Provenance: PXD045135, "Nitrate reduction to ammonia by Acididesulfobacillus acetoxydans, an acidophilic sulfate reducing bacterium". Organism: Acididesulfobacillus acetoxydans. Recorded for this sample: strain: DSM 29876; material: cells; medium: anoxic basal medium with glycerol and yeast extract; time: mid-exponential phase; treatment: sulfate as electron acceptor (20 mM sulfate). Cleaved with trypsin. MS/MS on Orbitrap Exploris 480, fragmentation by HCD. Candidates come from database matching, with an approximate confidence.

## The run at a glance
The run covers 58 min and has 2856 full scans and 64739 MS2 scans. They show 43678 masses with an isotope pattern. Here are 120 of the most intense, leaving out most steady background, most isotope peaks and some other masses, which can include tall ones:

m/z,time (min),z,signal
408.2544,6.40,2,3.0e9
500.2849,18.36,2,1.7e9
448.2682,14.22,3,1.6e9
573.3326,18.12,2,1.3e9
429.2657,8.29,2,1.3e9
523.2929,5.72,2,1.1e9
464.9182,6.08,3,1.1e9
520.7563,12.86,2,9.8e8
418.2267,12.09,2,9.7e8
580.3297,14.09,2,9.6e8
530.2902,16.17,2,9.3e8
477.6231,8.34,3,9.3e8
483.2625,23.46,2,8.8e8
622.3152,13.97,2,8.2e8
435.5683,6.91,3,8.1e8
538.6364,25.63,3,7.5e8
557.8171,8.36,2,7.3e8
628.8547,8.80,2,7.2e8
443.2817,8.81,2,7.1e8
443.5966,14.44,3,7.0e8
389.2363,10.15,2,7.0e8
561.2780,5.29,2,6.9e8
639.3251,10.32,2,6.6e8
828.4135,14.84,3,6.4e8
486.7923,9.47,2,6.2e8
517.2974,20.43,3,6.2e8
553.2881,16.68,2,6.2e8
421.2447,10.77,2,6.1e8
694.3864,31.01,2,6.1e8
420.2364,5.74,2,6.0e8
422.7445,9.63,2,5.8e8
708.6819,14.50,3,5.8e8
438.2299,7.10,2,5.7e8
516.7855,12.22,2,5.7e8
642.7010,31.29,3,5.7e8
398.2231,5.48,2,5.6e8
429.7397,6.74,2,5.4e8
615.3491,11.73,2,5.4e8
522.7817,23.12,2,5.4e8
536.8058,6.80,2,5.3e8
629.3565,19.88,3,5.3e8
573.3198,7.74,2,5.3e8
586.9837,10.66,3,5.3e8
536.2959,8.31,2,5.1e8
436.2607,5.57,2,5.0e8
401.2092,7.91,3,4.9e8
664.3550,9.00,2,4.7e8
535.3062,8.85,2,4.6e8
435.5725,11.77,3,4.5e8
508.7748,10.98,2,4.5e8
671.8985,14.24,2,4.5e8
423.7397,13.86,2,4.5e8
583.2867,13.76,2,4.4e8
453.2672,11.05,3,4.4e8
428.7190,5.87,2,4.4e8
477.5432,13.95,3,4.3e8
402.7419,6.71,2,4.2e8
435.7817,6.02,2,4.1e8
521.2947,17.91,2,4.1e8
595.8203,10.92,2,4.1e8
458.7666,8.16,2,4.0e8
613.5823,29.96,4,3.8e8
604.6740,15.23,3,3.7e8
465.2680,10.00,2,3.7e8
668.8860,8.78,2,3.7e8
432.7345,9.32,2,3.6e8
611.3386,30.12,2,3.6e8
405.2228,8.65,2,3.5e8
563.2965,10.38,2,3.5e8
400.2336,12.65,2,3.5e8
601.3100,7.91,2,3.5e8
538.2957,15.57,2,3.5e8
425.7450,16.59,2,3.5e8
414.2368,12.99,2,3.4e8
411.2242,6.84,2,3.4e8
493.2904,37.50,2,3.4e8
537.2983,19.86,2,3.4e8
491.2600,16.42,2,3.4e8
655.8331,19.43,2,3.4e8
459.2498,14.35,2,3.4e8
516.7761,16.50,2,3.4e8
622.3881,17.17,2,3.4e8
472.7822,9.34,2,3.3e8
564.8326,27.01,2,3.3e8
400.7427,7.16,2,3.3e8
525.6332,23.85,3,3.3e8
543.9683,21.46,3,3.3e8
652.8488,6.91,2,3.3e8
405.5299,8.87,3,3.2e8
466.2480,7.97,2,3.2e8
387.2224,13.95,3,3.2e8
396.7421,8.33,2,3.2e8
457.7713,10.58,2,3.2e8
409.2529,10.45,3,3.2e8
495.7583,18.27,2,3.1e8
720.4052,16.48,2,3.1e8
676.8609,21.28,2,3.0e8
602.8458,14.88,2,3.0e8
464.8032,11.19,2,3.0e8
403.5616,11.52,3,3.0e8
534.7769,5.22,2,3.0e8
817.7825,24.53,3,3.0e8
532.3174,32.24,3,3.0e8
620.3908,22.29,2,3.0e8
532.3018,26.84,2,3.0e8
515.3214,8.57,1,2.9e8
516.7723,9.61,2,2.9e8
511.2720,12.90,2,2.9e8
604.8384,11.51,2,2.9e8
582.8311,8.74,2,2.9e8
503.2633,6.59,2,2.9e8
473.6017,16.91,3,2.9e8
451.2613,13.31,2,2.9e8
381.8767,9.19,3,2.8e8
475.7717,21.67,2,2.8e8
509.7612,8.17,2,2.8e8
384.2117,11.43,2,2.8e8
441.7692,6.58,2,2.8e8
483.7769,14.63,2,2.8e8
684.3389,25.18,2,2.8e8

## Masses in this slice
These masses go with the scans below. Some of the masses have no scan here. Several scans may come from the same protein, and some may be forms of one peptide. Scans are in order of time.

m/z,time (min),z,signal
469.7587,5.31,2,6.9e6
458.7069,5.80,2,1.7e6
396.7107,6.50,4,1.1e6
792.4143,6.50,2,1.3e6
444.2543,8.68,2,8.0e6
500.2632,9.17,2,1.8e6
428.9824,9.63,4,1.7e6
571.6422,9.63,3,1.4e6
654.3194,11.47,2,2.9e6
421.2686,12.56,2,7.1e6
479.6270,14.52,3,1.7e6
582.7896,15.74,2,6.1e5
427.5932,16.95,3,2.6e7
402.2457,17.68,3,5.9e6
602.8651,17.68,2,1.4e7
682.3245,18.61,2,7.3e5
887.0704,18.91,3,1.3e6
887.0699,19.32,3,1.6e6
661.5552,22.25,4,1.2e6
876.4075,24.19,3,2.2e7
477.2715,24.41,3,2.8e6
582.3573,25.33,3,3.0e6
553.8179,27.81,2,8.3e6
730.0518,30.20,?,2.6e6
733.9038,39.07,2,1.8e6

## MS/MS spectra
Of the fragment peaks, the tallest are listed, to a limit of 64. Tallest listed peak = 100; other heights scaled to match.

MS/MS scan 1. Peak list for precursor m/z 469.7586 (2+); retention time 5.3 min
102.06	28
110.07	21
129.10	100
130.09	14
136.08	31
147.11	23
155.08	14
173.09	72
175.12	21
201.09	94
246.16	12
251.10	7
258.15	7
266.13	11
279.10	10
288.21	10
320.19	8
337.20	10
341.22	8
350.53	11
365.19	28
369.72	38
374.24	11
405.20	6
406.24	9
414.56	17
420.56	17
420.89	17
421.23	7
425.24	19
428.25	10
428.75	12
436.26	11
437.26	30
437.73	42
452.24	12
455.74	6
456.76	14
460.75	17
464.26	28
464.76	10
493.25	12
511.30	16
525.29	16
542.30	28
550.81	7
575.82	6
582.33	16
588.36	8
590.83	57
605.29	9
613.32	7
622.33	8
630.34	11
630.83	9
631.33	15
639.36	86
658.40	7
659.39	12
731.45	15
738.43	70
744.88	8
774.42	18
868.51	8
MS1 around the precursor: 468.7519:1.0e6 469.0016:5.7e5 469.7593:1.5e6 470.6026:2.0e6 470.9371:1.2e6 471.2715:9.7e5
Ions assigned: 147.11 is y1 +K, 374.24 is y3 +VQ, 511.30 is y4 +H, 639.36 is y6 +GA, 320.19 is y6^2, 738.43 is y7 +V, 369.72 is y7^2, 201.09 is b2 +AE, 129.10 is y1-H2O, 130.09 is y1-NH3, 258.15 is y2-NH3, 622.33 is y6-NH3, 425.24 is y8-H2O^2, 173.09 is a2, 266.13 is internal-GAH, 365.19 is internal-HVQ, 102.06 is immonium E, 110.07 is immonium H
Peptide: AEVGAHVQK
Estimated confidence: near certain, 99%
Source protein: Uncharacterized protein (DEACI_2097, A0A8S0X1H3)

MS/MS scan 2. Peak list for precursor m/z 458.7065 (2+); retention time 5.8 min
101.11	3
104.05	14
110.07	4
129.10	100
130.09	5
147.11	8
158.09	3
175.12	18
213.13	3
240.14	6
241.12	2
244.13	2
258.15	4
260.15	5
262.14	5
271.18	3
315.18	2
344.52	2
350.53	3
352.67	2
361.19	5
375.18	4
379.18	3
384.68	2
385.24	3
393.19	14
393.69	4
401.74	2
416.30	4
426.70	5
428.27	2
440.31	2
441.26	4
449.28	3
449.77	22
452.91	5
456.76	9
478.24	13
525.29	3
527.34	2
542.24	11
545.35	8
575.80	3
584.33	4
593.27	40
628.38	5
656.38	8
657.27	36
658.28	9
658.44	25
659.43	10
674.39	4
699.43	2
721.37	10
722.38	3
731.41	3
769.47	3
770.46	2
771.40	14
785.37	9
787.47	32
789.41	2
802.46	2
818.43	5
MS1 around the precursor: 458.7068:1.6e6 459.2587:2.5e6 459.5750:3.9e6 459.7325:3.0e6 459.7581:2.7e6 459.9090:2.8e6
Ions assigned: 175.12 is y1 +R, 379.18 is y3 +GM[Oxidation], 542.24 is y4 +Y, 657.27 is y5 +D, 785.37 is y6 +K, 393.19 is y6^2, 260.15 is b2 +MK, 375.18 is b3 +D, 158.09 is y1-NH3, 315.18 is y3-CH4SO, 478.24 is y4-CH4SO, 593.27 is y5-CH4SO, 721.37 is y6-CH4SO, 361.19 is y6-CH4SO^2, 384.68 is y6-NH3^2, 101.11 is immonium K, 104.05 is immonium M
Peptide: MKDYGM[Oxidation]R
Estimated confidence: very likely, 95%
Source protein: Dihydropteroate synthase (DEACI_0549, A0A8S0Y1S9)

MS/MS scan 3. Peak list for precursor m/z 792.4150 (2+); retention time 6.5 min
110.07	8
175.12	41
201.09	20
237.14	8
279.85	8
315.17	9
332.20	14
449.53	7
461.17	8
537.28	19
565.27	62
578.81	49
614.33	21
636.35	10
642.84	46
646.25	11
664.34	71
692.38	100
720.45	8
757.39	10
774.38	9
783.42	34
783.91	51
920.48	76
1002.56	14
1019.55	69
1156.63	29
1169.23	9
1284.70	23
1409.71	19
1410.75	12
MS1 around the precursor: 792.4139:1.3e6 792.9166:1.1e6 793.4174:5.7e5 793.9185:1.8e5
Compared with scan 1, the neutral mass is about 645.31 Da heavier. Recurring here: scan 1's b2. Moved by the same mass, divided by the ion's charge: scan 1's y4 to 1156.63 (y10 here), y6^2 to 642.84 (y12^2 here), y7^2 to 692.38 (y13^2 here).
Ions assigned: 175.12 is y1 +R, 1156.63 is y10, 578.81 is y10^2, 614.33 is y11^2 +A, 642.84 is y12^2 +G, 692.38 is y13^2 +V, 201.09 is b2 +AE, 565.27 is b6, 664.34 is b7 +V, 920.48 is b9 +QK, 1019.55 is b10 +V, 1409.71 is b14, 774.38 is b8-H2O, 537.28 is a6, 636.35 is a7, 783.42 is precursor-H2O^2, 783.91 is precursor-NH3^2, 237.14 is internal-HV, 110.07 is immonium H
Peptide: AEVGAHVQKVSSTDR
Estimated confidence: near certain, 99%
Source protein: Uncharacterized protein (DEACI_2097, A0A8S0X1H3)

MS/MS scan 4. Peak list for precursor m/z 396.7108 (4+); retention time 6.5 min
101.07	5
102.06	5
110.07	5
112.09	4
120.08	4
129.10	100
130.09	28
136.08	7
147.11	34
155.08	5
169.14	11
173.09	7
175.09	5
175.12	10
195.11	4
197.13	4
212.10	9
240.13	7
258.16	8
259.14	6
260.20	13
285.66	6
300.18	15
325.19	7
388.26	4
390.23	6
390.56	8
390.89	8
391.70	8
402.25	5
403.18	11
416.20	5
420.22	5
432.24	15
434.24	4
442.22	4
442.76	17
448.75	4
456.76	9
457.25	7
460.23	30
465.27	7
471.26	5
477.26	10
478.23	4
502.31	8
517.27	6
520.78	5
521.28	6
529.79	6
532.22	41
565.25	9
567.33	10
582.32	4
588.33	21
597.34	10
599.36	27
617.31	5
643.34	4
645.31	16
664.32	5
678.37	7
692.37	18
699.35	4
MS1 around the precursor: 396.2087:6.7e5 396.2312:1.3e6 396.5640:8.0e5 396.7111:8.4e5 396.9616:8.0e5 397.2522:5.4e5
Ions assigned: 175.12 is y1 +R, 478.23 is y4 +STD, 565.25 is y5 +S, 664.32 is y6 +V, 692.37 is y13^2, 432.24 is b13^3, 173.09 is a2, 101.07 is immonium Q, 102.06 is immonium E, 110.07 is immonium H, 112.09 is immonium R-NH3
Peptide: AEVGAHVQKVSSTDR
Estimated confidence: very likely, 90%
Source protein: Uncharacterized protein (DEACI_2097, A0A8S0X1H3)

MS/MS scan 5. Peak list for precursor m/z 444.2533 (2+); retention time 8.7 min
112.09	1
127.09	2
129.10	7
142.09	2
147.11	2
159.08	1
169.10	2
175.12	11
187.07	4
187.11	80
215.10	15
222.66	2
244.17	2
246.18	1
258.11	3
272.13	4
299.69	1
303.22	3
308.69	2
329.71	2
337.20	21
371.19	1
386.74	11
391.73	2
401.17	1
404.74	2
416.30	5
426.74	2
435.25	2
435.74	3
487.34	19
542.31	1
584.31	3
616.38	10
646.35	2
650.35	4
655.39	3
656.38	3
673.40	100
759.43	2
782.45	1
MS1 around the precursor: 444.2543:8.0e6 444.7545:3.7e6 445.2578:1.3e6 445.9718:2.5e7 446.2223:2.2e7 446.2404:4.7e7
Ions assigned: 175.12 is y1 +R, 303.22 is y2 +K, 416.30 is y3 +L, 487.34 is y4 +A, 244.17 is y4^2, 616.38 is y5 +E, 308.69 is y5^2, 673.40 is y6 +G, 337.20 is y6^2, 386.74 is y7^2 +V, 215.10 is b2 +DV, 272.13 is b3 +G, 401.17 is b4 +E, 299.69 is y5-H2O^2, 655.39 is y6-H2O, 656.38 is y6-NH3, 187.11 is a2, 435.25 is precursor-H2O^2, 435.74 is precursor-NH3^2, 159.08 is internal-GE-CO, 187.07 is internal-GE, 258.11 is internal-GEA, 371.19 is internal-GEAL, 112.09 is immonium R-NH3
Peptide: DVGEALKR
Estimated confidence: near certain, 99%
Source protein: Dihydropteroate synthase (DEACI_0549, A0A8S0Y1S9)

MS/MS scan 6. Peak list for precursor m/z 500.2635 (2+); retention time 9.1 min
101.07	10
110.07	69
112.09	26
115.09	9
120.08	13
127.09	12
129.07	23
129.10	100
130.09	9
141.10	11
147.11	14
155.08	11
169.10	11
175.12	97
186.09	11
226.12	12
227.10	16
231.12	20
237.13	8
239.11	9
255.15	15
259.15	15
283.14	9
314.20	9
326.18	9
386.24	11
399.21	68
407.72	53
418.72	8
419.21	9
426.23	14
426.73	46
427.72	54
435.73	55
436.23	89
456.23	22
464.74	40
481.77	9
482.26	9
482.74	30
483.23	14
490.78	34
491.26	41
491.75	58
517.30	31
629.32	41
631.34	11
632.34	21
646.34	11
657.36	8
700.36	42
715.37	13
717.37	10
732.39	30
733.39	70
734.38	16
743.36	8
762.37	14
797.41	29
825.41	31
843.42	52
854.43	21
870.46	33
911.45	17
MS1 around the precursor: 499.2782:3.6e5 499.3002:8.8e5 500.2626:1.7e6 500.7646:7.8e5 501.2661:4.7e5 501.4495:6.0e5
Ions assigned: 175.12 is y1 +R, 517.30 is y3 +WR, 646.34 is y4 +E, 407.72 is y6^2 +PA, 436.23 is y7^2 +G, 464.74 is y8^2 +G, 129.07 is b2 +AG, 186.09 is b3 +G, 283.14 is b4 +P, 483.23 is b6 +AE, 825.41 is b8 +WR, 314.20 is y2-NH3, 629.32 is y4-NH3, 700.36 is y5-NH3, 797.41 is y6-NH3, 399.21 is y6-NH3^2, 854.43 is y7-NH3, 427.72 is y7-NH3^2, 911.45 is y8-NH3, 456.23 is y8-NH3^2, 101.07 is a2, 255.15 is a4, 491.26 is precursor-H2O^2, 491.75 is precursor-NH3^2, 127.09 is internal-GP-CO, 141.10 is internal-PA-CO, 155.08 is internal-GP, 169.10 is internal-PA, 226.12 is internal-GPA, 112.09 is immonium R-NH3
Peptide: AGGPAEWRR
Estimated confidence: near certain, 99%
Source protein: Ribosomal RNA small subunit methyltransferase I (rsmI, A0A8S0W6I1)

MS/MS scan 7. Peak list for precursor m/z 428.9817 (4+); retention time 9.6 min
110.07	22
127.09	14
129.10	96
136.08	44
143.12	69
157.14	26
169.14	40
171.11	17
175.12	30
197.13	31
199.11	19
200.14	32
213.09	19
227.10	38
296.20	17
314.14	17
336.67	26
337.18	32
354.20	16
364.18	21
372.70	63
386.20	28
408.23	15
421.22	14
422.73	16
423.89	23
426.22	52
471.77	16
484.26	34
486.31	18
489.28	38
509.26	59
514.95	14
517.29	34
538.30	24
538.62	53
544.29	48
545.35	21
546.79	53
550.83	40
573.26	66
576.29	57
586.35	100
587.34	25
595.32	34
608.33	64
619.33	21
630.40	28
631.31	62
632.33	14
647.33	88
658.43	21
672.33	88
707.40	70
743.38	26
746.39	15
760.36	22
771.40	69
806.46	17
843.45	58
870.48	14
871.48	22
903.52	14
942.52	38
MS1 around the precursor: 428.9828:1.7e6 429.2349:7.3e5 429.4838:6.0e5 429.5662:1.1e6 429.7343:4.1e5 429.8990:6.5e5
Ions assigned: 175.12 is y1 +R, 426.22 is y3 +HN, 573.26 is y4 +M[Oxidation], 672.33 is y5 +V, 336.67 is y5^2, 771.40 is y6 +V, 386.20 is y6^2, 484.26 is y8^2 +PV, 514.95 is y13^3, 538.62 is y14^3 +A, 171.11 is b2 +VA, 746.39 is b7, 843.45 is b8 +P, 942.52 is b9 +V, 471.77 is b9^2, 509.26 is y4-CH4SO, 608.33 is y5-CH4SO, 707.40 is y6-CH4SO, 354.20 is y6-CH4SO^2, 903.52 is y8-CH4SO, 143.12 is a2, 200.14 is a3, 296.20 is internal-PVV, 110.07 is immonium H, 136.08 is immonium Y
Peptide: VAGRYQAPVVVM[Oxidation]HNR
Estimated confidence: near certain, 99%
Source protein: Dihydropteroate synthase (DEACI_0549, A0A8S0Y1S9)

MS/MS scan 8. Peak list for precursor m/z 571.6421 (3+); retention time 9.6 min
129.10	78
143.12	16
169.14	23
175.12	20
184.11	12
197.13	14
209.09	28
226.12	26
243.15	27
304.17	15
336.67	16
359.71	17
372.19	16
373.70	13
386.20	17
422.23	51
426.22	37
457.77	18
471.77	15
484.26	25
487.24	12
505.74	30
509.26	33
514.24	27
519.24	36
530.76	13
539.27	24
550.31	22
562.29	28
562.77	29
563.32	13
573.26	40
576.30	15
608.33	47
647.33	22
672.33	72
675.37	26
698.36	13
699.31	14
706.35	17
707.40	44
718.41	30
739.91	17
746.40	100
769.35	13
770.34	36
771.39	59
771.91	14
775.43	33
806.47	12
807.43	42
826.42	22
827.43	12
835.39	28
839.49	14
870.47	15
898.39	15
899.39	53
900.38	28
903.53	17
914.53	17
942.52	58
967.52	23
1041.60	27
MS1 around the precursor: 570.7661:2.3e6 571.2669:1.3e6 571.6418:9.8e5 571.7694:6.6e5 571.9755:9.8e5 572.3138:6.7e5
The same neutral mass as scan 7, at another charge and at about the same time. Recurring here: that scan's y1, y3, y4, y5, y5^2, y6, y6^2 and y8^2.
Ions assigned: 175.12 is y1 +R, 426.22 is y3 +HN, 573.26 is y4 +M[Oxidation], 672.33 is y5 +V, 336.67 is y5^2, 771.39 is y6 +V, 386.20 is y6^2, 870.47 is y7 +V, 967.52 is y8 +P, 484.26 is y8^2, 771.91 is y13^2, 807.43 is y14^2 +A, 675.37 is b6, 746.40 is b7 +A, 373.70 is b7^2, 422.23 is b8^2 +P, 942.52 is b9 +V, 471.77 is b9^2, 1041.60 is b10 +V, 509.26 is y4-CH4SO, 608.33 is y5-CH4SO, 707.40 is y6-CH4SO, 806.47 is y7-CH4SO, 903.53 is y8-CH4SO, 739.91 is y13-CH4SO^2, 775.43 is y14-CH4SO^2, 184.11 is b4-NH3^2, 826.42 is b8-NH3, 143.12 is a2, 718.41 is a7, 914.53 is a9, 550.31 is precursor-CH4SO^3, 169.14 is internal-PV-CO, 197.13 is internal-PV
Peptide: VAGRYQAPVVVM[Oxidation]HNR
Estimated confidence: near certain, 99%
Source protein: Dihydropteroate synthase (DEACI_0549, A0A8S0Y1S9)

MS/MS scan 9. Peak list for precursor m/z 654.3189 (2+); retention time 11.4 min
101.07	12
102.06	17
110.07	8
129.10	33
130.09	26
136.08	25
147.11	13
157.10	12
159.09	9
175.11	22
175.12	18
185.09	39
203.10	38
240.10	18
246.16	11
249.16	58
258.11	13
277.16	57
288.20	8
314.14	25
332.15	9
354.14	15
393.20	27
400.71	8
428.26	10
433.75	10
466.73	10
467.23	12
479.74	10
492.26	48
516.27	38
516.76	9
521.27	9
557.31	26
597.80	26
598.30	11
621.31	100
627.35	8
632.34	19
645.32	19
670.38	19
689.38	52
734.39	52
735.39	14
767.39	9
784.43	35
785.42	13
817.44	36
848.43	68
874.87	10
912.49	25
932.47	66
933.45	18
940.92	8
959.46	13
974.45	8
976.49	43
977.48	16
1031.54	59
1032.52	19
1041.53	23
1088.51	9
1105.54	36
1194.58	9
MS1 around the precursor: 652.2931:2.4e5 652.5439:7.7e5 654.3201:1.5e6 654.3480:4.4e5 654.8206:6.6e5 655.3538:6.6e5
Ions assigned: 175.12 is y1 +R, 246.16 is y2 +A, 393.20 is y3 +M[Oxidation], 492.26 is y4 +V, 621.31 is y5 +E, 734.39 is y6 +L, 848.43 is y7 +N, 976.49 is y8 +Q, 1105.54 is y9 +E, 203.10 is b2 +TT, 332.15 is b3 +E, 428.26 is y4-CH4SO, 557.31 is y5-CH4SO, 784.43 is y7-CH4SO, 959.46 is y8-NH3, 479.74 is y8-H2O^2, 1088.51 is y9-NH3, 185.09 is b2-H2O, 314.14 is b3-H2O, 175.11 is a2, 645.32 is precursor-H2O^2, 101.07 is immonium Q, 102.06 is immonium E
Peptide: TTEQNLEVM[Oxidation]AR
Estimated confidence: near certain, 99%
Source protein: Dihydropteroate synthase (DEACI_0549, A0A8S0Y1S9)
Apparently also in the isolation window: IYVDQGPTMKR [z=2] - 277.16 is b2, 689.38 is y6, 817.44 is y7, 932.47 is y8, 1031.54 is y9

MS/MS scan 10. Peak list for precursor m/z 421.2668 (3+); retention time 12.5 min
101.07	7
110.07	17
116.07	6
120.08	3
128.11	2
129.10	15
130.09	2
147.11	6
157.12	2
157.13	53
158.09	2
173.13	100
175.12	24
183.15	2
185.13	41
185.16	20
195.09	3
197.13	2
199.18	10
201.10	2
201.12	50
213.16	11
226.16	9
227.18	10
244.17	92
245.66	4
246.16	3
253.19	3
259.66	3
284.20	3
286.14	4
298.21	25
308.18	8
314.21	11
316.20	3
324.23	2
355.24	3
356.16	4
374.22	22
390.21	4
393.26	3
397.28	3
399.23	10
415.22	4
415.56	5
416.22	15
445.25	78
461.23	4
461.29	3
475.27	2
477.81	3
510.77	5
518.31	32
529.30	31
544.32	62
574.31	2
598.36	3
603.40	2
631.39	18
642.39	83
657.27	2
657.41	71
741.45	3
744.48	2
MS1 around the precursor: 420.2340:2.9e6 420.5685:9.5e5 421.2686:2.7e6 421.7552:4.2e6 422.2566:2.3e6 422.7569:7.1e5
Ions assigned: 147.11 is y1 +K, 461.29 is y4 +ASR, 477.81 is y9^2, 308.18 is b3 +LGH, 518.31 is b5 +PI, 259.66 is b5^2, 631.39 is b6 +L, 316.20 is b6^2, 744.48 is b7 +L, 129.10 is y1-H2O, 130.09 is y1-NH3, 603.40 is a6, 110.07 is immonium H
Peptide: LGHPILLGASRK
Estimated confidence: toss-up, 50%
Source protein: Dihydropteroate synthase (DEACI_0549, A0A8S0Y1S9), if the peptide is right

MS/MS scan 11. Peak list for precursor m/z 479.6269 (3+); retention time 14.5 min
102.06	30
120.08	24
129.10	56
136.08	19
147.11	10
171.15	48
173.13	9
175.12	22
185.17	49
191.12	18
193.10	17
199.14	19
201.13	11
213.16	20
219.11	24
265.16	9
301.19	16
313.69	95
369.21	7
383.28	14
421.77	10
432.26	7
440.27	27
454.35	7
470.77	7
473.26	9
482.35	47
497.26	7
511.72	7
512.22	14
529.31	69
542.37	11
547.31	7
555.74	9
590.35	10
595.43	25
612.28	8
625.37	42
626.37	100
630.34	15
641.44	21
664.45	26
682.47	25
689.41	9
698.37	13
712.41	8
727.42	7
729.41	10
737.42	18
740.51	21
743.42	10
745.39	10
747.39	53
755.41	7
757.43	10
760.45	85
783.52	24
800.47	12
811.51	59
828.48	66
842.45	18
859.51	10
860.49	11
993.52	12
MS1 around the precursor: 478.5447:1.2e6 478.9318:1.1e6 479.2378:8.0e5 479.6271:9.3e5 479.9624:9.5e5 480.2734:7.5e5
Ions assigned: 175.12 is y1 +R, 432.26 is y3 +KE, 529.31 is y4 +P, 265.16 is y4^2, 626.37 is y5 +P, 313.69 is y5^2, 755.41 is y6 +E, 842.45 is y7 +S, 383.28 is b3 +RLL, 482.35 is b4 +V, 595.43 is b5 +L, 682.47 is b6 +S, 811.51 is b7 +E, 369.21 is y6-H2O^2, 664.45 is b6-H2O, 454.35 is a4, 783.52 is a7, 102.06 is immonium E
Peptide: RLLVLSEPPKER
Estimated confidence: near certain, 99%
Source protein: Dihydropteroate synthase (DEACI_0549, A0A8S0Y1S9)

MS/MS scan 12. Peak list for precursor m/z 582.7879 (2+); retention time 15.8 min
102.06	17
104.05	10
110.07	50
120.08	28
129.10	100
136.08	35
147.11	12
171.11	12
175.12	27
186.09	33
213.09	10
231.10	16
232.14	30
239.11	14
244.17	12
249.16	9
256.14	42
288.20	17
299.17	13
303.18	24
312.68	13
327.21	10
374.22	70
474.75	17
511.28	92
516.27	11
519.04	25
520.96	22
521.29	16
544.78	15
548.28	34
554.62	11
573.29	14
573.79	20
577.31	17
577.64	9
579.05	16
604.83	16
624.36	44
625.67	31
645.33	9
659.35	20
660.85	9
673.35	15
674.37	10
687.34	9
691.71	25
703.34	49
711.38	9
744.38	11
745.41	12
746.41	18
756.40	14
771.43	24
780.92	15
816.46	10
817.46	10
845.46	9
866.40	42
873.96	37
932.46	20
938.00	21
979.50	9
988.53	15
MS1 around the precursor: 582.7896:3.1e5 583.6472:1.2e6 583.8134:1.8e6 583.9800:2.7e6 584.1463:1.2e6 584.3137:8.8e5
Ions assigned: 175.12 is y1 +R, 288.20 is y2 +I, 703.34 is y6, 866.40 is y7 +Y, 979.50 is y8 +L, 186.09 is b2 +AN, 299.17 is b3 +L, 102.06 is immonium E, 136.08 is immonium Y
Peptide: ANLYGENDIR
Estimated confidence: near certain, 99%
Source protein: Methyltransferase domain protein (DEACI_1612, A0A8S0W7N2)

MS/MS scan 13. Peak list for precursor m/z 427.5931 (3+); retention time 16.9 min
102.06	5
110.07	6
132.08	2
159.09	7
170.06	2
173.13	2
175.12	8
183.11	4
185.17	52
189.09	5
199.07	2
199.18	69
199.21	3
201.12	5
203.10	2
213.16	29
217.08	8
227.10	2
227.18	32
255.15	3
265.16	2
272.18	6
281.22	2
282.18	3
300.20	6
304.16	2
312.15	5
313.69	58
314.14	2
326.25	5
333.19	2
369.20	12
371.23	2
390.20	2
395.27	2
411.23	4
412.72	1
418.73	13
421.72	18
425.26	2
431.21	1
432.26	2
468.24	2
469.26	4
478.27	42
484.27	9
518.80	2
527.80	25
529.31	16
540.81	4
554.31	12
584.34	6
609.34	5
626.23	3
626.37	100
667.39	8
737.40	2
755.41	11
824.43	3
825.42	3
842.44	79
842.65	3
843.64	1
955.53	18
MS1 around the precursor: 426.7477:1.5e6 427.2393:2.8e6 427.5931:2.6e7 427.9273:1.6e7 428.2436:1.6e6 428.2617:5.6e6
Relative to scan 11, this peptide measures about 156.10 Da lighter. Shared peaks include scan 11's y1, y3, y4, y4^2, y5, y5^2, y6 and y7. Shifted by that mass: that scan's b3 to 227.18 (b2 here), b4 to 326.25 (b3 here).
Ions assigned: 175.12 is y1 +R, 304.16 is y2 +E, 432.26 is y3 +K, 529.31 is y4 +P, 265.16 is y4^2, 626.37 is y5 +P, 313.69 is y5^2, 755.41 is y6 +E, 842.44 is y7 +S, 421.72 is y7^2, 955.53 is y8 +L, 478.27 is y8^2, 527.80 is y9^2 +V, 584.34 is y10^2 +L, 227.18 is b2 +LL, 326.25 is b3 +V, 609.34 is y5-NH3, 737.40 is y6-H2O, 369.20 is y6-H2O^2, 824.43 is y7-H2O, 825.42 is y7-NH3, 412.72 is y7-H2O^2, 469.26 is y8-H2O^2, 518.80 is y9-H2O^2, 199.18 is a2, 173.13 is internal-LS-CO, 183.11 is internal-LS-H2O, 185.17 is internal-LV-CO, 189.09 is internal-SE-CO, 199.07 is internal-SE-H2O, 201.12 is internal-LS, 213.16 is internal-LV, 217.08 is internal-SE, 227.10 is internal-EP, 102.06 is immonium E
Peptide: LLVLSEPPKER
Estimated confidence: near certain, 99%
Source protein: Dihydropteroate synthase (DEACI_0549, A0A8S0Y1S9)

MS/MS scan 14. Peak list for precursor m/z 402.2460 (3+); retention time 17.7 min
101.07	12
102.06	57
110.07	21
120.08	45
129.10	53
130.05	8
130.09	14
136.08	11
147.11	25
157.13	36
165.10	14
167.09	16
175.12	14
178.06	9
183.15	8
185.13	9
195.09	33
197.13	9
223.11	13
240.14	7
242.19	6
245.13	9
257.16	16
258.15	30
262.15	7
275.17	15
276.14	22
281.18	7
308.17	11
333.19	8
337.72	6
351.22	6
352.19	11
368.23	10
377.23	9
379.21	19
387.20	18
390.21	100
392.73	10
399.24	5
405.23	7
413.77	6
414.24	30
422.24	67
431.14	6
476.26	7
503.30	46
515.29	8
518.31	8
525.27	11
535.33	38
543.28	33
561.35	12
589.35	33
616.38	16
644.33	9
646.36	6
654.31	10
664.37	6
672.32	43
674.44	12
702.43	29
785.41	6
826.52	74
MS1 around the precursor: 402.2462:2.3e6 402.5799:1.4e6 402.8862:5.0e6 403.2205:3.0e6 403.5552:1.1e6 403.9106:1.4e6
Ions assigned: 175.12 is y1 +R, 262.15 is y2 +S, 333.19 is y3 +A, 390.21 is y4 +G, 503.30 is y5 +L, 616.38 is y6 +L, 826.52 is y8 +PI, 413.77 is y8^2, 185.13 is b2 +AL, 379.21 is b4 +GH, 476.26 is b5 +P, 589.35 is b6 +I, 702.43 is b7 +L, 245.13 is y2-NH3, 157.13 is a2, 351.22 is a4, 561.35 is a6, 674.44 is a7, 308.17 is internal-LGH, 405.23 is internal-LGHP, 110.07 is immonium H
Peptide: ALGHPILLGASR
Estimated confidence: near certain, 99%
Source protein: Dihydropteroate synthase (DEACI_0549, A0A8S0Y1S9)
Apparently also in the isolation window: KLGDEELFQK [z=3] - 147.11 is y1, 242.19 is b2, 275.17 is y2, 414.24 is b4, 422.24 is y3, 535.33 is y4, 543.28 is b5, 664.37 is y5, 672.32 is b6, 785.41 is b7

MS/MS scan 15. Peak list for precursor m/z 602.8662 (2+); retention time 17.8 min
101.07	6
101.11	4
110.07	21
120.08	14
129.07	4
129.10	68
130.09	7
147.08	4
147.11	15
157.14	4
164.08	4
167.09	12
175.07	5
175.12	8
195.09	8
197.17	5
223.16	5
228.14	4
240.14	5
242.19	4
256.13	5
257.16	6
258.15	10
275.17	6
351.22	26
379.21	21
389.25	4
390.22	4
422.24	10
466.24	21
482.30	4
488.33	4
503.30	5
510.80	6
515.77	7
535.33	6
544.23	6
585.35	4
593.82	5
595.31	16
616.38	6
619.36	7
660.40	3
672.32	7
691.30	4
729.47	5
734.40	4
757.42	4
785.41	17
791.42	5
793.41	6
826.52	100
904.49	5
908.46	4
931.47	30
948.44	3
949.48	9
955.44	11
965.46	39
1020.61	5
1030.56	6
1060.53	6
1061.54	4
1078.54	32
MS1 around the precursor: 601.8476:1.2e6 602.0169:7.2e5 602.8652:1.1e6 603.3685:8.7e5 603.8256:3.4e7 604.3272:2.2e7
The same neutral mass as scan 14, at another charge and at about the same time. Recurring here: that scan's b4, y1, y4, y5, y6 and y8.
Ions assigned: 175.12 is y1 +R, 390.22 is y4 +GAS, 503.30 is y5 +L, 616.38 is y6 +L, 729.47 is y7 +I, 826.52 is y8 +P, 482.30 is y9^2 +H, 1020.61 is y10 +G, 510.80 is y10^2, 379.21 is b4, 157.14 is a2, 351.22 is a4, 110.07 is immonium H
Peptide: ALGHPILLGASR
Estimated confidence: near certain, 99%
Source protein: Dihydropteroate synthase (DEACI_0549, A0A8S0Y1S9)
Apparently also in the isolation window: KLGDEELFQK [z=2] - 147.11 is y1, 242.19 is b2, 275.17 is y2, 422.24 is y3, 535.33 is y4, 672.32 is b6, 785.41 is b7, 793.41 is y6, 965.46 is y8, 1078.54 is y9

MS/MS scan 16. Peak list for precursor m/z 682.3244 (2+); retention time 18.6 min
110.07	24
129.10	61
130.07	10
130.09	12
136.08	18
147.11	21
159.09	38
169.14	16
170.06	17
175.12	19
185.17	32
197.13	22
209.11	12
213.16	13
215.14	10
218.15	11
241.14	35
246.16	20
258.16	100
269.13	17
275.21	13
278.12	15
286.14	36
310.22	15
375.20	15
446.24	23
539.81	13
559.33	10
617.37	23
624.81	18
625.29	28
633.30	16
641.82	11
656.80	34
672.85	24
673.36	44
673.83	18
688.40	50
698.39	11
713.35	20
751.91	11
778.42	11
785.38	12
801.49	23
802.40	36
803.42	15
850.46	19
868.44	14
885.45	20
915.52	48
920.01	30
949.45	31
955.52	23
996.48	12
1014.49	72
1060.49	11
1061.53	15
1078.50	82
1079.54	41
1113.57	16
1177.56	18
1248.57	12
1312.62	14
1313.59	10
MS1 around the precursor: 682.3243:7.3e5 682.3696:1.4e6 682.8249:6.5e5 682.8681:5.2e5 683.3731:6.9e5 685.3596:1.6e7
Ions assigned: 175.12 is y1 +R, 246.16 is y2 +A, 375.20 is y3 +E, 446.24 is y4 +A, 559.33 is y5 +L, 673.36 is y6 +N, 802.40 is y7 +E, 949.45 is y8 +M[Oxidation], 1078.50 is y9 +E, 1177.56 is y10 +V, 785.38 is y7-NH3, 885.45 is y8-CH4SO, 1014.49 is y9-CH4SO, 1060.49 is y9-H2O, 258.16 is a2, 159.09 is immonium W
Peptide: WVEM[Oxidation]ENLAEAR
Estimated confidence: near certain, 99%
Source protein: Dihydropteroate synthase (DEACI_0549, A0A8S0Y1S9)
Apparently also in the isolation window: DGIYNLAGEGVKK [z=2] - 147.11 is y1, 275.21 is y2, 286.14 is b3, 617.37 is y6, 688.40 is y7, 801.49 is y8

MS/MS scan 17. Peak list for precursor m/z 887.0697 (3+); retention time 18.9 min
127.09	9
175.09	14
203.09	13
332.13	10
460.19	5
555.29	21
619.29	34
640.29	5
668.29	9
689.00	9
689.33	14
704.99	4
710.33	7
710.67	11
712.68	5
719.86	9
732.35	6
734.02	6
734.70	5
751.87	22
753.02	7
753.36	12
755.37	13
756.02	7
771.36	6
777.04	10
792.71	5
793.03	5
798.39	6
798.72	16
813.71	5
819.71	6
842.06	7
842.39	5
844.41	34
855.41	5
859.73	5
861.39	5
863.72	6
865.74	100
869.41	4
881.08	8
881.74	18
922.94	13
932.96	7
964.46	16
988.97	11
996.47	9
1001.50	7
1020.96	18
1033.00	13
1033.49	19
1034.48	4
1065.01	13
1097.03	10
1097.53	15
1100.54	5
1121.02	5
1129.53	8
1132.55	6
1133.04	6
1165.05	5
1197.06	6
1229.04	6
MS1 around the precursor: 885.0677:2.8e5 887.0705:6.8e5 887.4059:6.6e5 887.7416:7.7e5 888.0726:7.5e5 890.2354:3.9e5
Ions assigned: 619.29 is y5, 751.87 is y12^2, 922.94 is y15^2 +IND, 996.47 is y16^2 +M[Oxidation], 1065.01 is y17^2 +H, 1229.04 is y21^2, 819.71 is y21^3, 203.09 is b2 +AM, 332.13 is b3 +E, 460.19 is b5 +AG, 668.29 is b7 +AH, 1020.96 is b18^2, 555.29 is y5-CH4SO, 964.46 is y16-CH4SO^2, 1033.00 is y17-CH4SO^2, 1197.06 is y21-CH4SO^2, 175.09 is a2, 640.29 is a7, 865.74 is precursor-CH4SO^3, 881.08 is precursor-H2O^3
Peptide: AMEAGAHM[Oxidation]INDQWGLQRDPEM[Oxidation]AR
Estimated confidence: very likely, 90%
Source protein: Dihydropteroate synthase (DEACI_0549, A0A8S0Y1S9)

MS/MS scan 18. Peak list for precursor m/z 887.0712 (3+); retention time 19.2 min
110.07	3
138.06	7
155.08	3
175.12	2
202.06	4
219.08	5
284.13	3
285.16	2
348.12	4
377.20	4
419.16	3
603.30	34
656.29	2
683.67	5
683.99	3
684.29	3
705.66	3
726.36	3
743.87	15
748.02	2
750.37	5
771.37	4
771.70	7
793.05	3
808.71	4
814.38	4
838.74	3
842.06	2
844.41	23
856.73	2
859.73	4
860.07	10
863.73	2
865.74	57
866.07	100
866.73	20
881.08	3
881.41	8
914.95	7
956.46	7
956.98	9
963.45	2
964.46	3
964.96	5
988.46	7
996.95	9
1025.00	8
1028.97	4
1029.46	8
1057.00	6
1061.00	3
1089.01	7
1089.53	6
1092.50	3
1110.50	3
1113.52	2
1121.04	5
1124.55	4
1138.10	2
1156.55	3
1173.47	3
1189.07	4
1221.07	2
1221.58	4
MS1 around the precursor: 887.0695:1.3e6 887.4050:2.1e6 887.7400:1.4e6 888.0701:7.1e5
Ions assigned: 175.12 is y1 +R, 377.20 is y3 +MA, 603.30 is y5 +PE, 743.87 is y12^2, 914.95 is y15^2 +IND, 988.46 is y16^2 +M[Oxidation], 1057.00 is y17^2 +H, 1092.50 is y18^2 +A, 1121.04 is y19^2 +G, 1156.55 is y20^2 +A, 771.37 is y20^3, 1221.07 is y21^2 +E, 814.38 is y21^3, 219.08 is b2 +AM[Oxidation], 348.12 is b3 +E, 419.16 is b4 +A, 684.29 is b7 +GAH, 1173.47 is b11, 1028.97 is b18^2, 956.46 is y16-CH4SO^2, 1025.00 is y17-CH4SO^2, 1124.55 is y20-CH4SO^2, 1189.07 is y21-CH4SO^2, 155.08 is b2-CH4SO, 284.13 is b3-CH4SO, 656.29 is a7, 865.74 is precursor-CH4SO^3, 881.08 is precursor-H2O^3, 110.07 is immonium H, 771.70 is y20^3 M+1, 866.07 is precursor-CH4SO^3 M+1, 881.41 is precursor-H2O^3 M+1, 1029.46 is b18^2 M+1
Peptide: AM[Oxidation]EAGAHM[Oxidation]INDQWGLQRDPEMAR
Estimated confidence: near certain, 99%
Source protein: Dihydropteroate synthase (DEACI_0549, A0A8S0Y1S9)

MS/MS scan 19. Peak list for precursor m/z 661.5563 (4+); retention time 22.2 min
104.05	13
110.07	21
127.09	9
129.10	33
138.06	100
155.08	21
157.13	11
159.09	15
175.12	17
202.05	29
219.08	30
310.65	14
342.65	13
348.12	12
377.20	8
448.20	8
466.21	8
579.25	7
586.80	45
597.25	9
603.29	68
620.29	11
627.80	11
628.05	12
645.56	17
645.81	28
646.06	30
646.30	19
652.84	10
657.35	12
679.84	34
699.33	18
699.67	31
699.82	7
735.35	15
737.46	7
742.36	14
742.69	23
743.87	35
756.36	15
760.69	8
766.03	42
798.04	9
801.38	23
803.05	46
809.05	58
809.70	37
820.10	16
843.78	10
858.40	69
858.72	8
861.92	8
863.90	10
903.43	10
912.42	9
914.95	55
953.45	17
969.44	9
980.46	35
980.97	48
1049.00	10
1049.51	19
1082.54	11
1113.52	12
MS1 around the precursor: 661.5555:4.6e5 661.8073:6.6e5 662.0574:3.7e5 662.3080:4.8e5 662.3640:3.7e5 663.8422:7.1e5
Relative to scan 17, this peptide measures about 15.99 Da lighter. Moved by the same mass, divided by the ion's charge: that scan's y5 to 603.29, y12^2 to 743.87, y15^2 to 914.95.
Ions assigned: 175.12 is y1 +R, 377.20 is y3 +MA, 603.29 is y5 +PE, 586.80 is y10^2, 679.84 is y11^2 +W, 743.87 is y12^2 +Q, 801.38 is y13^2 +D, 858.40 is y14^2 +N, 914.95 is y15^2 +I, 980.46 is y16^2 +M, 1049.00 is y17^2 +H, 699.67 is y17^3, 742.36 is y19^3 +GA, 766.03 is y20^3 +A, 809.05 is y21^3 +E, 219.08 is b2 +AM[Oxidation], 348.12 is b3 +E, 342.65 is b7^2, 579.25 is b11^2, 735.35 is y12-NH3^2, 155.08 is b2-CH4SO, 620.29 is b7-CH4SO, 104.05 is immonium M, 110.07 is immonium H, 159.09 is immonium W, 742.69 is y19^3 M+1, 980.97 is y16^2 M+1, 1049.51 is y17^2 M+1
Peptide: AM[Oxidation]EAGAHMINDQWGLQRDPEMAR
Estimated confidence: near certain, 99%
Source protein: Dihydropteroate synthase (DEACI_0549, A0A8S0Y1S9)

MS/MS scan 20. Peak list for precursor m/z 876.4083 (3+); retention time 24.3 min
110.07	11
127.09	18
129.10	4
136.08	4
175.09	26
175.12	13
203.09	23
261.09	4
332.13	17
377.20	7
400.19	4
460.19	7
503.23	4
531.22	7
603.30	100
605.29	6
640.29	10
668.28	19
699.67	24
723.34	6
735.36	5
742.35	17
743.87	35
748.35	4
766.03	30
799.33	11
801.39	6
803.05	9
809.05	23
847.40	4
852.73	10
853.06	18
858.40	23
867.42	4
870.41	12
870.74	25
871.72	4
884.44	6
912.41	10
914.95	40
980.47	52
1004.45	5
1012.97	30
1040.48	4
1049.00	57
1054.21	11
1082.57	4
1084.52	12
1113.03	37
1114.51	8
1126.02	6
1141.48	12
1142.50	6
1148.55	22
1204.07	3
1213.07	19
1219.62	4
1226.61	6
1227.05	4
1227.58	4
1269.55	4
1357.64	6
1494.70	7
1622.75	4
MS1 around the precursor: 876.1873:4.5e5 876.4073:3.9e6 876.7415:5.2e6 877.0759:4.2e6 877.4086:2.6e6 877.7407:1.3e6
Relative to scan 19, this peptide measures about 15.99 Da lighter. The peaks in common include scan 19's y12^2, y13^2, y14^2, y15^2, y16^2, y17^2, y20^3 and y21^3. Moved by the same mass: scan 19's b2 to 203.09, b3 to 332.13.
Ions assigned: 175.12 is y1 +R, 377.20 is y3 +MA, 603.30 is y5 +PE, 743.87 is y12^2, 801.39 is y13^2 +D, 858.40 is y14^2 +N, 914.95 is y15^2 +I, 980.47 is y16^2 +M, 1049.00 is y17^2 +H, 1084.52 is y18^2 +A, 1113.03 is y19^2 +G, 1148.55 is y20^2 +A, 766.03 is y20^3, 1213.07 is y21^2 +E, 809.05 is y21^3, 852.73 is y22^3 +M, 203.09 is b2 +AM, 332.13 is b3 +E, 460.19 is b5 +AG, 531.22 is b6 +A, 668.28 is b7 +H, 799.33 is b8 +M, 912.41 is b9 +I, 1141.48 is b11 +ND, 1269.55 is b12 +Q, 1012.97 is b18^2, 1126.02 is b20^2 +PE, 1227.05 is b22^2 +MA, 735.36 is y12-NH3^2, 1040.48 is y17-NH3^2, 1204.07 is y21-H2O^2, 1004.45 is b18-NH3^2, 175.09 is a2, 503.23 is a6, 640.29 is a7, 870.41 is precursor-H2O^3, 870.74 is precursor-NH3^3, 261.09 is internal-ME, 110.07 is immonium H
Peptide: AMEAGAHMINDQWGLQRDPEMAR
Estimated confidence: near certain, 99%
Source protein: Dihydropteroate synthase (DEACI_0549, A0A8S0Y1S9)

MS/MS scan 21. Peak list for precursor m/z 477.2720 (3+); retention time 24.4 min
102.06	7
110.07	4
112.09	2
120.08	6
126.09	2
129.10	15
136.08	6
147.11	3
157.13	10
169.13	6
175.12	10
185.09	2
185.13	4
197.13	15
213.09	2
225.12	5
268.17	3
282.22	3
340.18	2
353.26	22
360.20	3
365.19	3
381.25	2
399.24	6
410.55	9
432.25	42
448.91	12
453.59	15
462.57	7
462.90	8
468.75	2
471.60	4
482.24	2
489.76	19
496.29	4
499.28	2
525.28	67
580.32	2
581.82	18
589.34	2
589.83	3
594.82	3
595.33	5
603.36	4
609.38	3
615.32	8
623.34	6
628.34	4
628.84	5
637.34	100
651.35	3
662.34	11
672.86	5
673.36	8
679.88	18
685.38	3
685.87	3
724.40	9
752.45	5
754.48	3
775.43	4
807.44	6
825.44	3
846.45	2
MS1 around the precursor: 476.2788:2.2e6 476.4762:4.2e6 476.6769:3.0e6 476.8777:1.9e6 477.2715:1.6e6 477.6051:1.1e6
Ions assigned: 175.12 is y1 +R, 360.20 is y3 +GQ, 340.18 is y5^2 +YR, 432.25 is y7^2 +AI, 489.76 is y8^2 +D, 525.28 is y9^2 +A, 581.82 is y10^2 +L, 623.34 is y11^2 +T[Dehydrated], 679.88 is y12^2 +I, 453.59 is y12^3, 185.13 is b2 +AI, 268.17 is b3 +T[Dehydrated], 381.25 is b4 +L, 662.34 is y5-NH3, 775.43 is y6-NH3, 846.45 is y7-NH3, 157.13 is a2, 353.26 is a4, 471.60 is precursor-NH3^3, 169.13 is internal-IT[Dehydrated]-CO, 197.13 is internal-IT[Dehydrated], 112.09 is immonium R-NH3, 136.08 is immonium Y
Peptide: AIT[Dehydrated]LADAIYRGQR
Estimated confidence: very likely, 90%
Source protein: Dihydropteroate synthase (DEACI_0549, A0A8S0Y1S9)

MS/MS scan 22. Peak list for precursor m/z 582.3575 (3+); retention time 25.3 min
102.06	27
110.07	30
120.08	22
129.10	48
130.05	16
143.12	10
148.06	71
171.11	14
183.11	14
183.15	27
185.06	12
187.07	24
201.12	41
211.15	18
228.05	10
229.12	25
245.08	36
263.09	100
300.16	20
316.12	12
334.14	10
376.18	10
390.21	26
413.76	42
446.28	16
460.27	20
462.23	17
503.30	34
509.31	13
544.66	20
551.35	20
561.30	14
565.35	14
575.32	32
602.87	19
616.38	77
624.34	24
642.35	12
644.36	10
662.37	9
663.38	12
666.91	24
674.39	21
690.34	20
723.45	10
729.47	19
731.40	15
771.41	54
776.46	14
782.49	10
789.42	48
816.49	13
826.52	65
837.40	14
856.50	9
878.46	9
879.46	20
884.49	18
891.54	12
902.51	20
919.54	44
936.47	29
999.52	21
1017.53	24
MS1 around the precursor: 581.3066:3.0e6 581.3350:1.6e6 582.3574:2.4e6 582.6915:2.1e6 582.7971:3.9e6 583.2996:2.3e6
Against scan 15, this peptide measures about 540.33 Da heavier. Shared peaks include that scan's y4, y5, y6, y7 and y8. Shifted by that mass: that scan's b4 to 919.54 (b9 here).
Ions assigned: 390.21 is y4, 503.30 is y5 +L, 616.38 is y6 +L, 729.47 is y7 +I, 826.52 is y8 +P, 413.76 is y8^2, 602.87 is y12^2, 666.91 is y13^2 +K, 723.45 is y14^2 +L, 816.49 is y16^2 +GE, 544.66 is y16^3, 171.11 is b2 +LG, 300.16 is b3 +E, 782.49 is b8, 919.54 is b9 +H, 460.27 is b9^2, 565.35 is b11^2 +PI, 143.12 is a2, 102.06 is immonium E, 110.07 is immonium H
Peptide: LGELKALGHPILLGASR
Estimated confidence: near certain, 99%
Source protein: Dihydropteroate synthase (DEACI_0549, A0A8S0Y1S9)
Apparently also in the isolation window: EVVKADFLDE [z=2] - 148.06 is y1, 229.12 is b2, 263.09 is y2, 642.35 is b6, 789.42 is b7, 837.40 is y7, 902.51 is b8, 936.47 is y8, 1017.53 is b9

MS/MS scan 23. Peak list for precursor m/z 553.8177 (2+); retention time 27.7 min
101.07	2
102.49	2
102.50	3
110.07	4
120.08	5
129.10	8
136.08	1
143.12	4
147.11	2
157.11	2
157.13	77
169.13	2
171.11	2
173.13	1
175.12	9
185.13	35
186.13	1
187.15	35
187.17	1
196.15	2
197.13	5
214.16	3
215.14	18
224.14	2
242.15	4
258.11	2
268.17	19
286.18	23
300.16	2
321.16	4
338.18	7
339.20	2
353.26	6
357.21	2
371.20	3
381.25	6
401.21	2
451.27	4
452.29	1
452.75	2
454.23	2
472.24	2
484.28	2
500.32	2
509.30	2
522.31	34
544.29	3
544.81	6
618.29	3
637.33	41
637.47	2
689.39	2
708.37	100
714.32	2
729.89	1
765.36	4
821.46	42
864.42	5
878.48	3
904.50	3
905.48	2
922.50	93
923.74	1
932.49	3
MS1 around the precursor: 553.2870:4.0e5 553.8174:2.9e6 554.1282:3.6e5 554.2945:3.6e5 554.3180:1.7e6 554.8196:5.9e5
Ions assigned: 175.12 is y1 +R, 338.18 is y2 +Y, 451.27 is y3 +I, 522.31 is y4 +A, 637.33 is y5 +D, 708.37 is y6 +A, 821.46 is y7 +L, 922.50 is y8 +T, 185.13 is b2 +AI, 286.18 is b3 +T, 157.11 is y1-H2O, 321.16 is y2-NH3, 904.50 is y8-H2O, 905.48 is y8-NH3, 452.75 is y8-H2O^2, 509.30 is y9-H2O^2, 268.17 is b3-H2O, 381.25 is b4-H2O, 452.29 is b5-H2O, 157.13 is a2, 544.81 is precursor-H2O^2, 187.15 is internal-IT-CO, 197.13 is internal-IT-H2O, 215.14 is internal-IT, 258.11 is internal-ADA, 371.20 is internal-LADA, 401.21 is internal-TLAD, 136.08 is immonium Y, 186.13 is b2 M+1
Peptide: AITLADAIYR
Estimated confidence: near certain, 99%
Source protein: Dihydropteroate synthase (DEACI_0549, A0A8S0Y1S9)

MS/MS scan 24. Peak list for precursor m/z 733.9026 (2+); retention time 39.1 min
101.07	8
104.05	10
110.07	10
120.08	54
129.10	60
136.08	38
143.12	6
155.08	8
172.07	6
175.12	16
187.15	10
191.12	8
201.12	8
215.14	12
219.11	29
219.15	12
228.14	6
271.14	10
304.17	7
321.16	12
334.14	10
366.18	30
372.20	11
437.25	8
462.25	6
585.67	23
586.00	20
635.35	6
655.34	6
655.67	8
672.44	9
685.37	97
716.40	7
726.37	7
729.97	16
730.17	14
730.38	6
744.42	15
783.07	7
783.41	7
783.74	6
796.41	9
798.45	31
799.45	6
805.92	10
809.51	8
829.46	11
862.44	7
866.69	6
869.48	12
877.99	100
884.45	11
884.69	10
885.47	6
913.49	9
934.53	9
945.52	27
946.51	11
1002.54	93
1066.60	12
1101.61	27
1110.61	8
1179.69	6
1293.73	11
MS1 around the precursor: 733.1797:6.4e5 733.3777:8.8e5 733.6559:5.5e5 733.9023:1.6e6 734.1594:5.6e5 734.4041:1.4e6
Ions assigned: 175.12 is y1 +R, 685.37 is y7, 798.45 is y8 +L, 945.52 is y9 +F, 1002.54 is y10 +G, 1101.61 is y11 +V, 219.11 is b2 +FA, 366.18 is b3 +F, 191.12 is a2, 304.17 is internal-FVG, 120.08 is immonium F
Peptide: FAFVGFLPAAAAER
Estimated confidence: near certain, 99%
Source protein: Ribosomal RNA small subunit methyltransferase I (rsmI, A0A8S0W6I1)
Apparently also in the isolation window: LTNGVEVTSYIPGIGHNLQEHSVVLVR [z=4] - 215.14 is b2, 672.44 is y6, 809.51 is y7, 1066.60 is y9, 1179.69 is y10, 1293.73 is y11

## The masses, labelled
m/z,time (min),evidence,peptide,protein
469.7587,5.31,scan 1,AEVGAHVQK,Uncharacterized protein (A0A8S0X1H3)
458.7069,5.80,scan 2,MKDYGM[Oxidation]R,Dihydropteroate synthase (A0A8S0Y1S9)
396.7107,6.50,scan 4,AEVGAHVQKVSSTDR,Uncharacterized protein (A0A8S0X1H3)
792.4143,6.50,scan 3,AEVGAHVQKVSSTDR,Uncharacterized protein (A0A8S0X1H3)
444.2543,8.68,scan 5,DVGEALKR,Dihydropteroate synthase (A0A8S0Y1S9)
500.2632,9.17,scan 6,AGGPAEWRR,rsmI
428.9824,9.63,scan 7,VAGRYQAPVVVM[Oxidation]HNR,Dihydropteroate synthase (A0A8S0Y1S9)
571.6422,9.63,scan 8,VAGRYQAPVVVM[Oxidation]HNR,Dihydropteroate synthase (A0A8S0Y1S9)
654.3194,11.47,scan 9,TTEQNLEVM[Oxidation]AR,Dihydropteroate synthase (A0A8S0Y1S9)
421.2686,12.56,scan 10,LGHPILLGASRK (uncertain),"Dihydropteroate synthase (A0A8S0Y1S9), if the peptide is right"
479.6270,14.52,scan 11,RLLVLSEPPKER,Dihydropteroate synthase (A0A8S0Y1S9)
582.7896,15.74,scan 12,ANLYGENDIR,Methyltransferase domain protein (A0A8S0W7N2)
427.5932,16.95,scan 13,LLVLSEPPKER,Dihydropteroate synthase (A0A8S0Y1S9)
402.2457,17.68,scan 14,ALGHPILLGASR,Dihydropteroate synthase (A0A8S0Y1S9)
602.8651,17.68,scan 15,ALGHPILLGASR,Dihydropteroate synthase (A0A8S0Y1S9)
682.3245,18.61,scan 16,WVEM[Oxidation]ENLAEAR,Dihydropteroate synthase (A0A8S0Y1S9)
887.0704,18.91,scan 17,AMEAGAHM[Oxidation]INDQWGLQRDPEM[Oxidation]AR,Dihydropteroate synthase (A0A8S0Y1S9)
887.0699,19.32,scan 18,AM[Oxidation]EAGAHM[Oxidation]INDQWGLQRDPEMAR,Dihydropteroate synthase (A0A8S0Y1S9)
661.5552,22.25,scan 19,AM[Oxidation]EAGAHMINDQWGLQRDPEMAR,Dihydropteroate synthase (A0A8S0Y1S9)
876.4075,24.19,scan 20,AMEAGAHMINDQWGLQRDPEMAR,Dihydropteroate synthase (A0A8S0Y1S9)
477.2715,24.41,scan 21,AIT[Dehydrated]LADAIYRGQR,Dihydropteroate synthase (A0A8S0Y1S9)
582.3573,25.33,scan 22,LGELKALGHPILLGASR,Dihydropteroate synthase (A0A8S0Y1S9)
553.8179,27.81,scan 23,AITLADAIYR,Dihydropteroate synthase (A0A8S0Y1S9)
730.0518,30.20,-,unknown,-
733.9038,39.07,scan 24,FAFVGFLPAAAAER,rsmI

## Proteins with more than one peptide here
- Scans 1, 3 and 4: 2 peptides of Uncharacterized protein (DEACI_2097, A0A8S0X1H3). These scans cover residues 46-60 of its 92 residues.
- Scans 2, 5, 7, 8, 9, 11, 13, 14, 15, 16, 17, 18, 19, 20, 21, 22 and 23: 12 peptides of Dihydropteroate synthase (DEACI_0549, A0A8S0Y1S9). These scans cover residues 1-18, 108-126, 232-269, 313-340 and 385-397 of its 404 residues. Scan 10 may belong here too.
- Scans 6 and 24: 2 peptides of Ribosomal RNA small subunit methyltransferase I (rsmI, A0A8S0W6I1). These scans cover residues 132-145 and 231-239 of its 278 residues.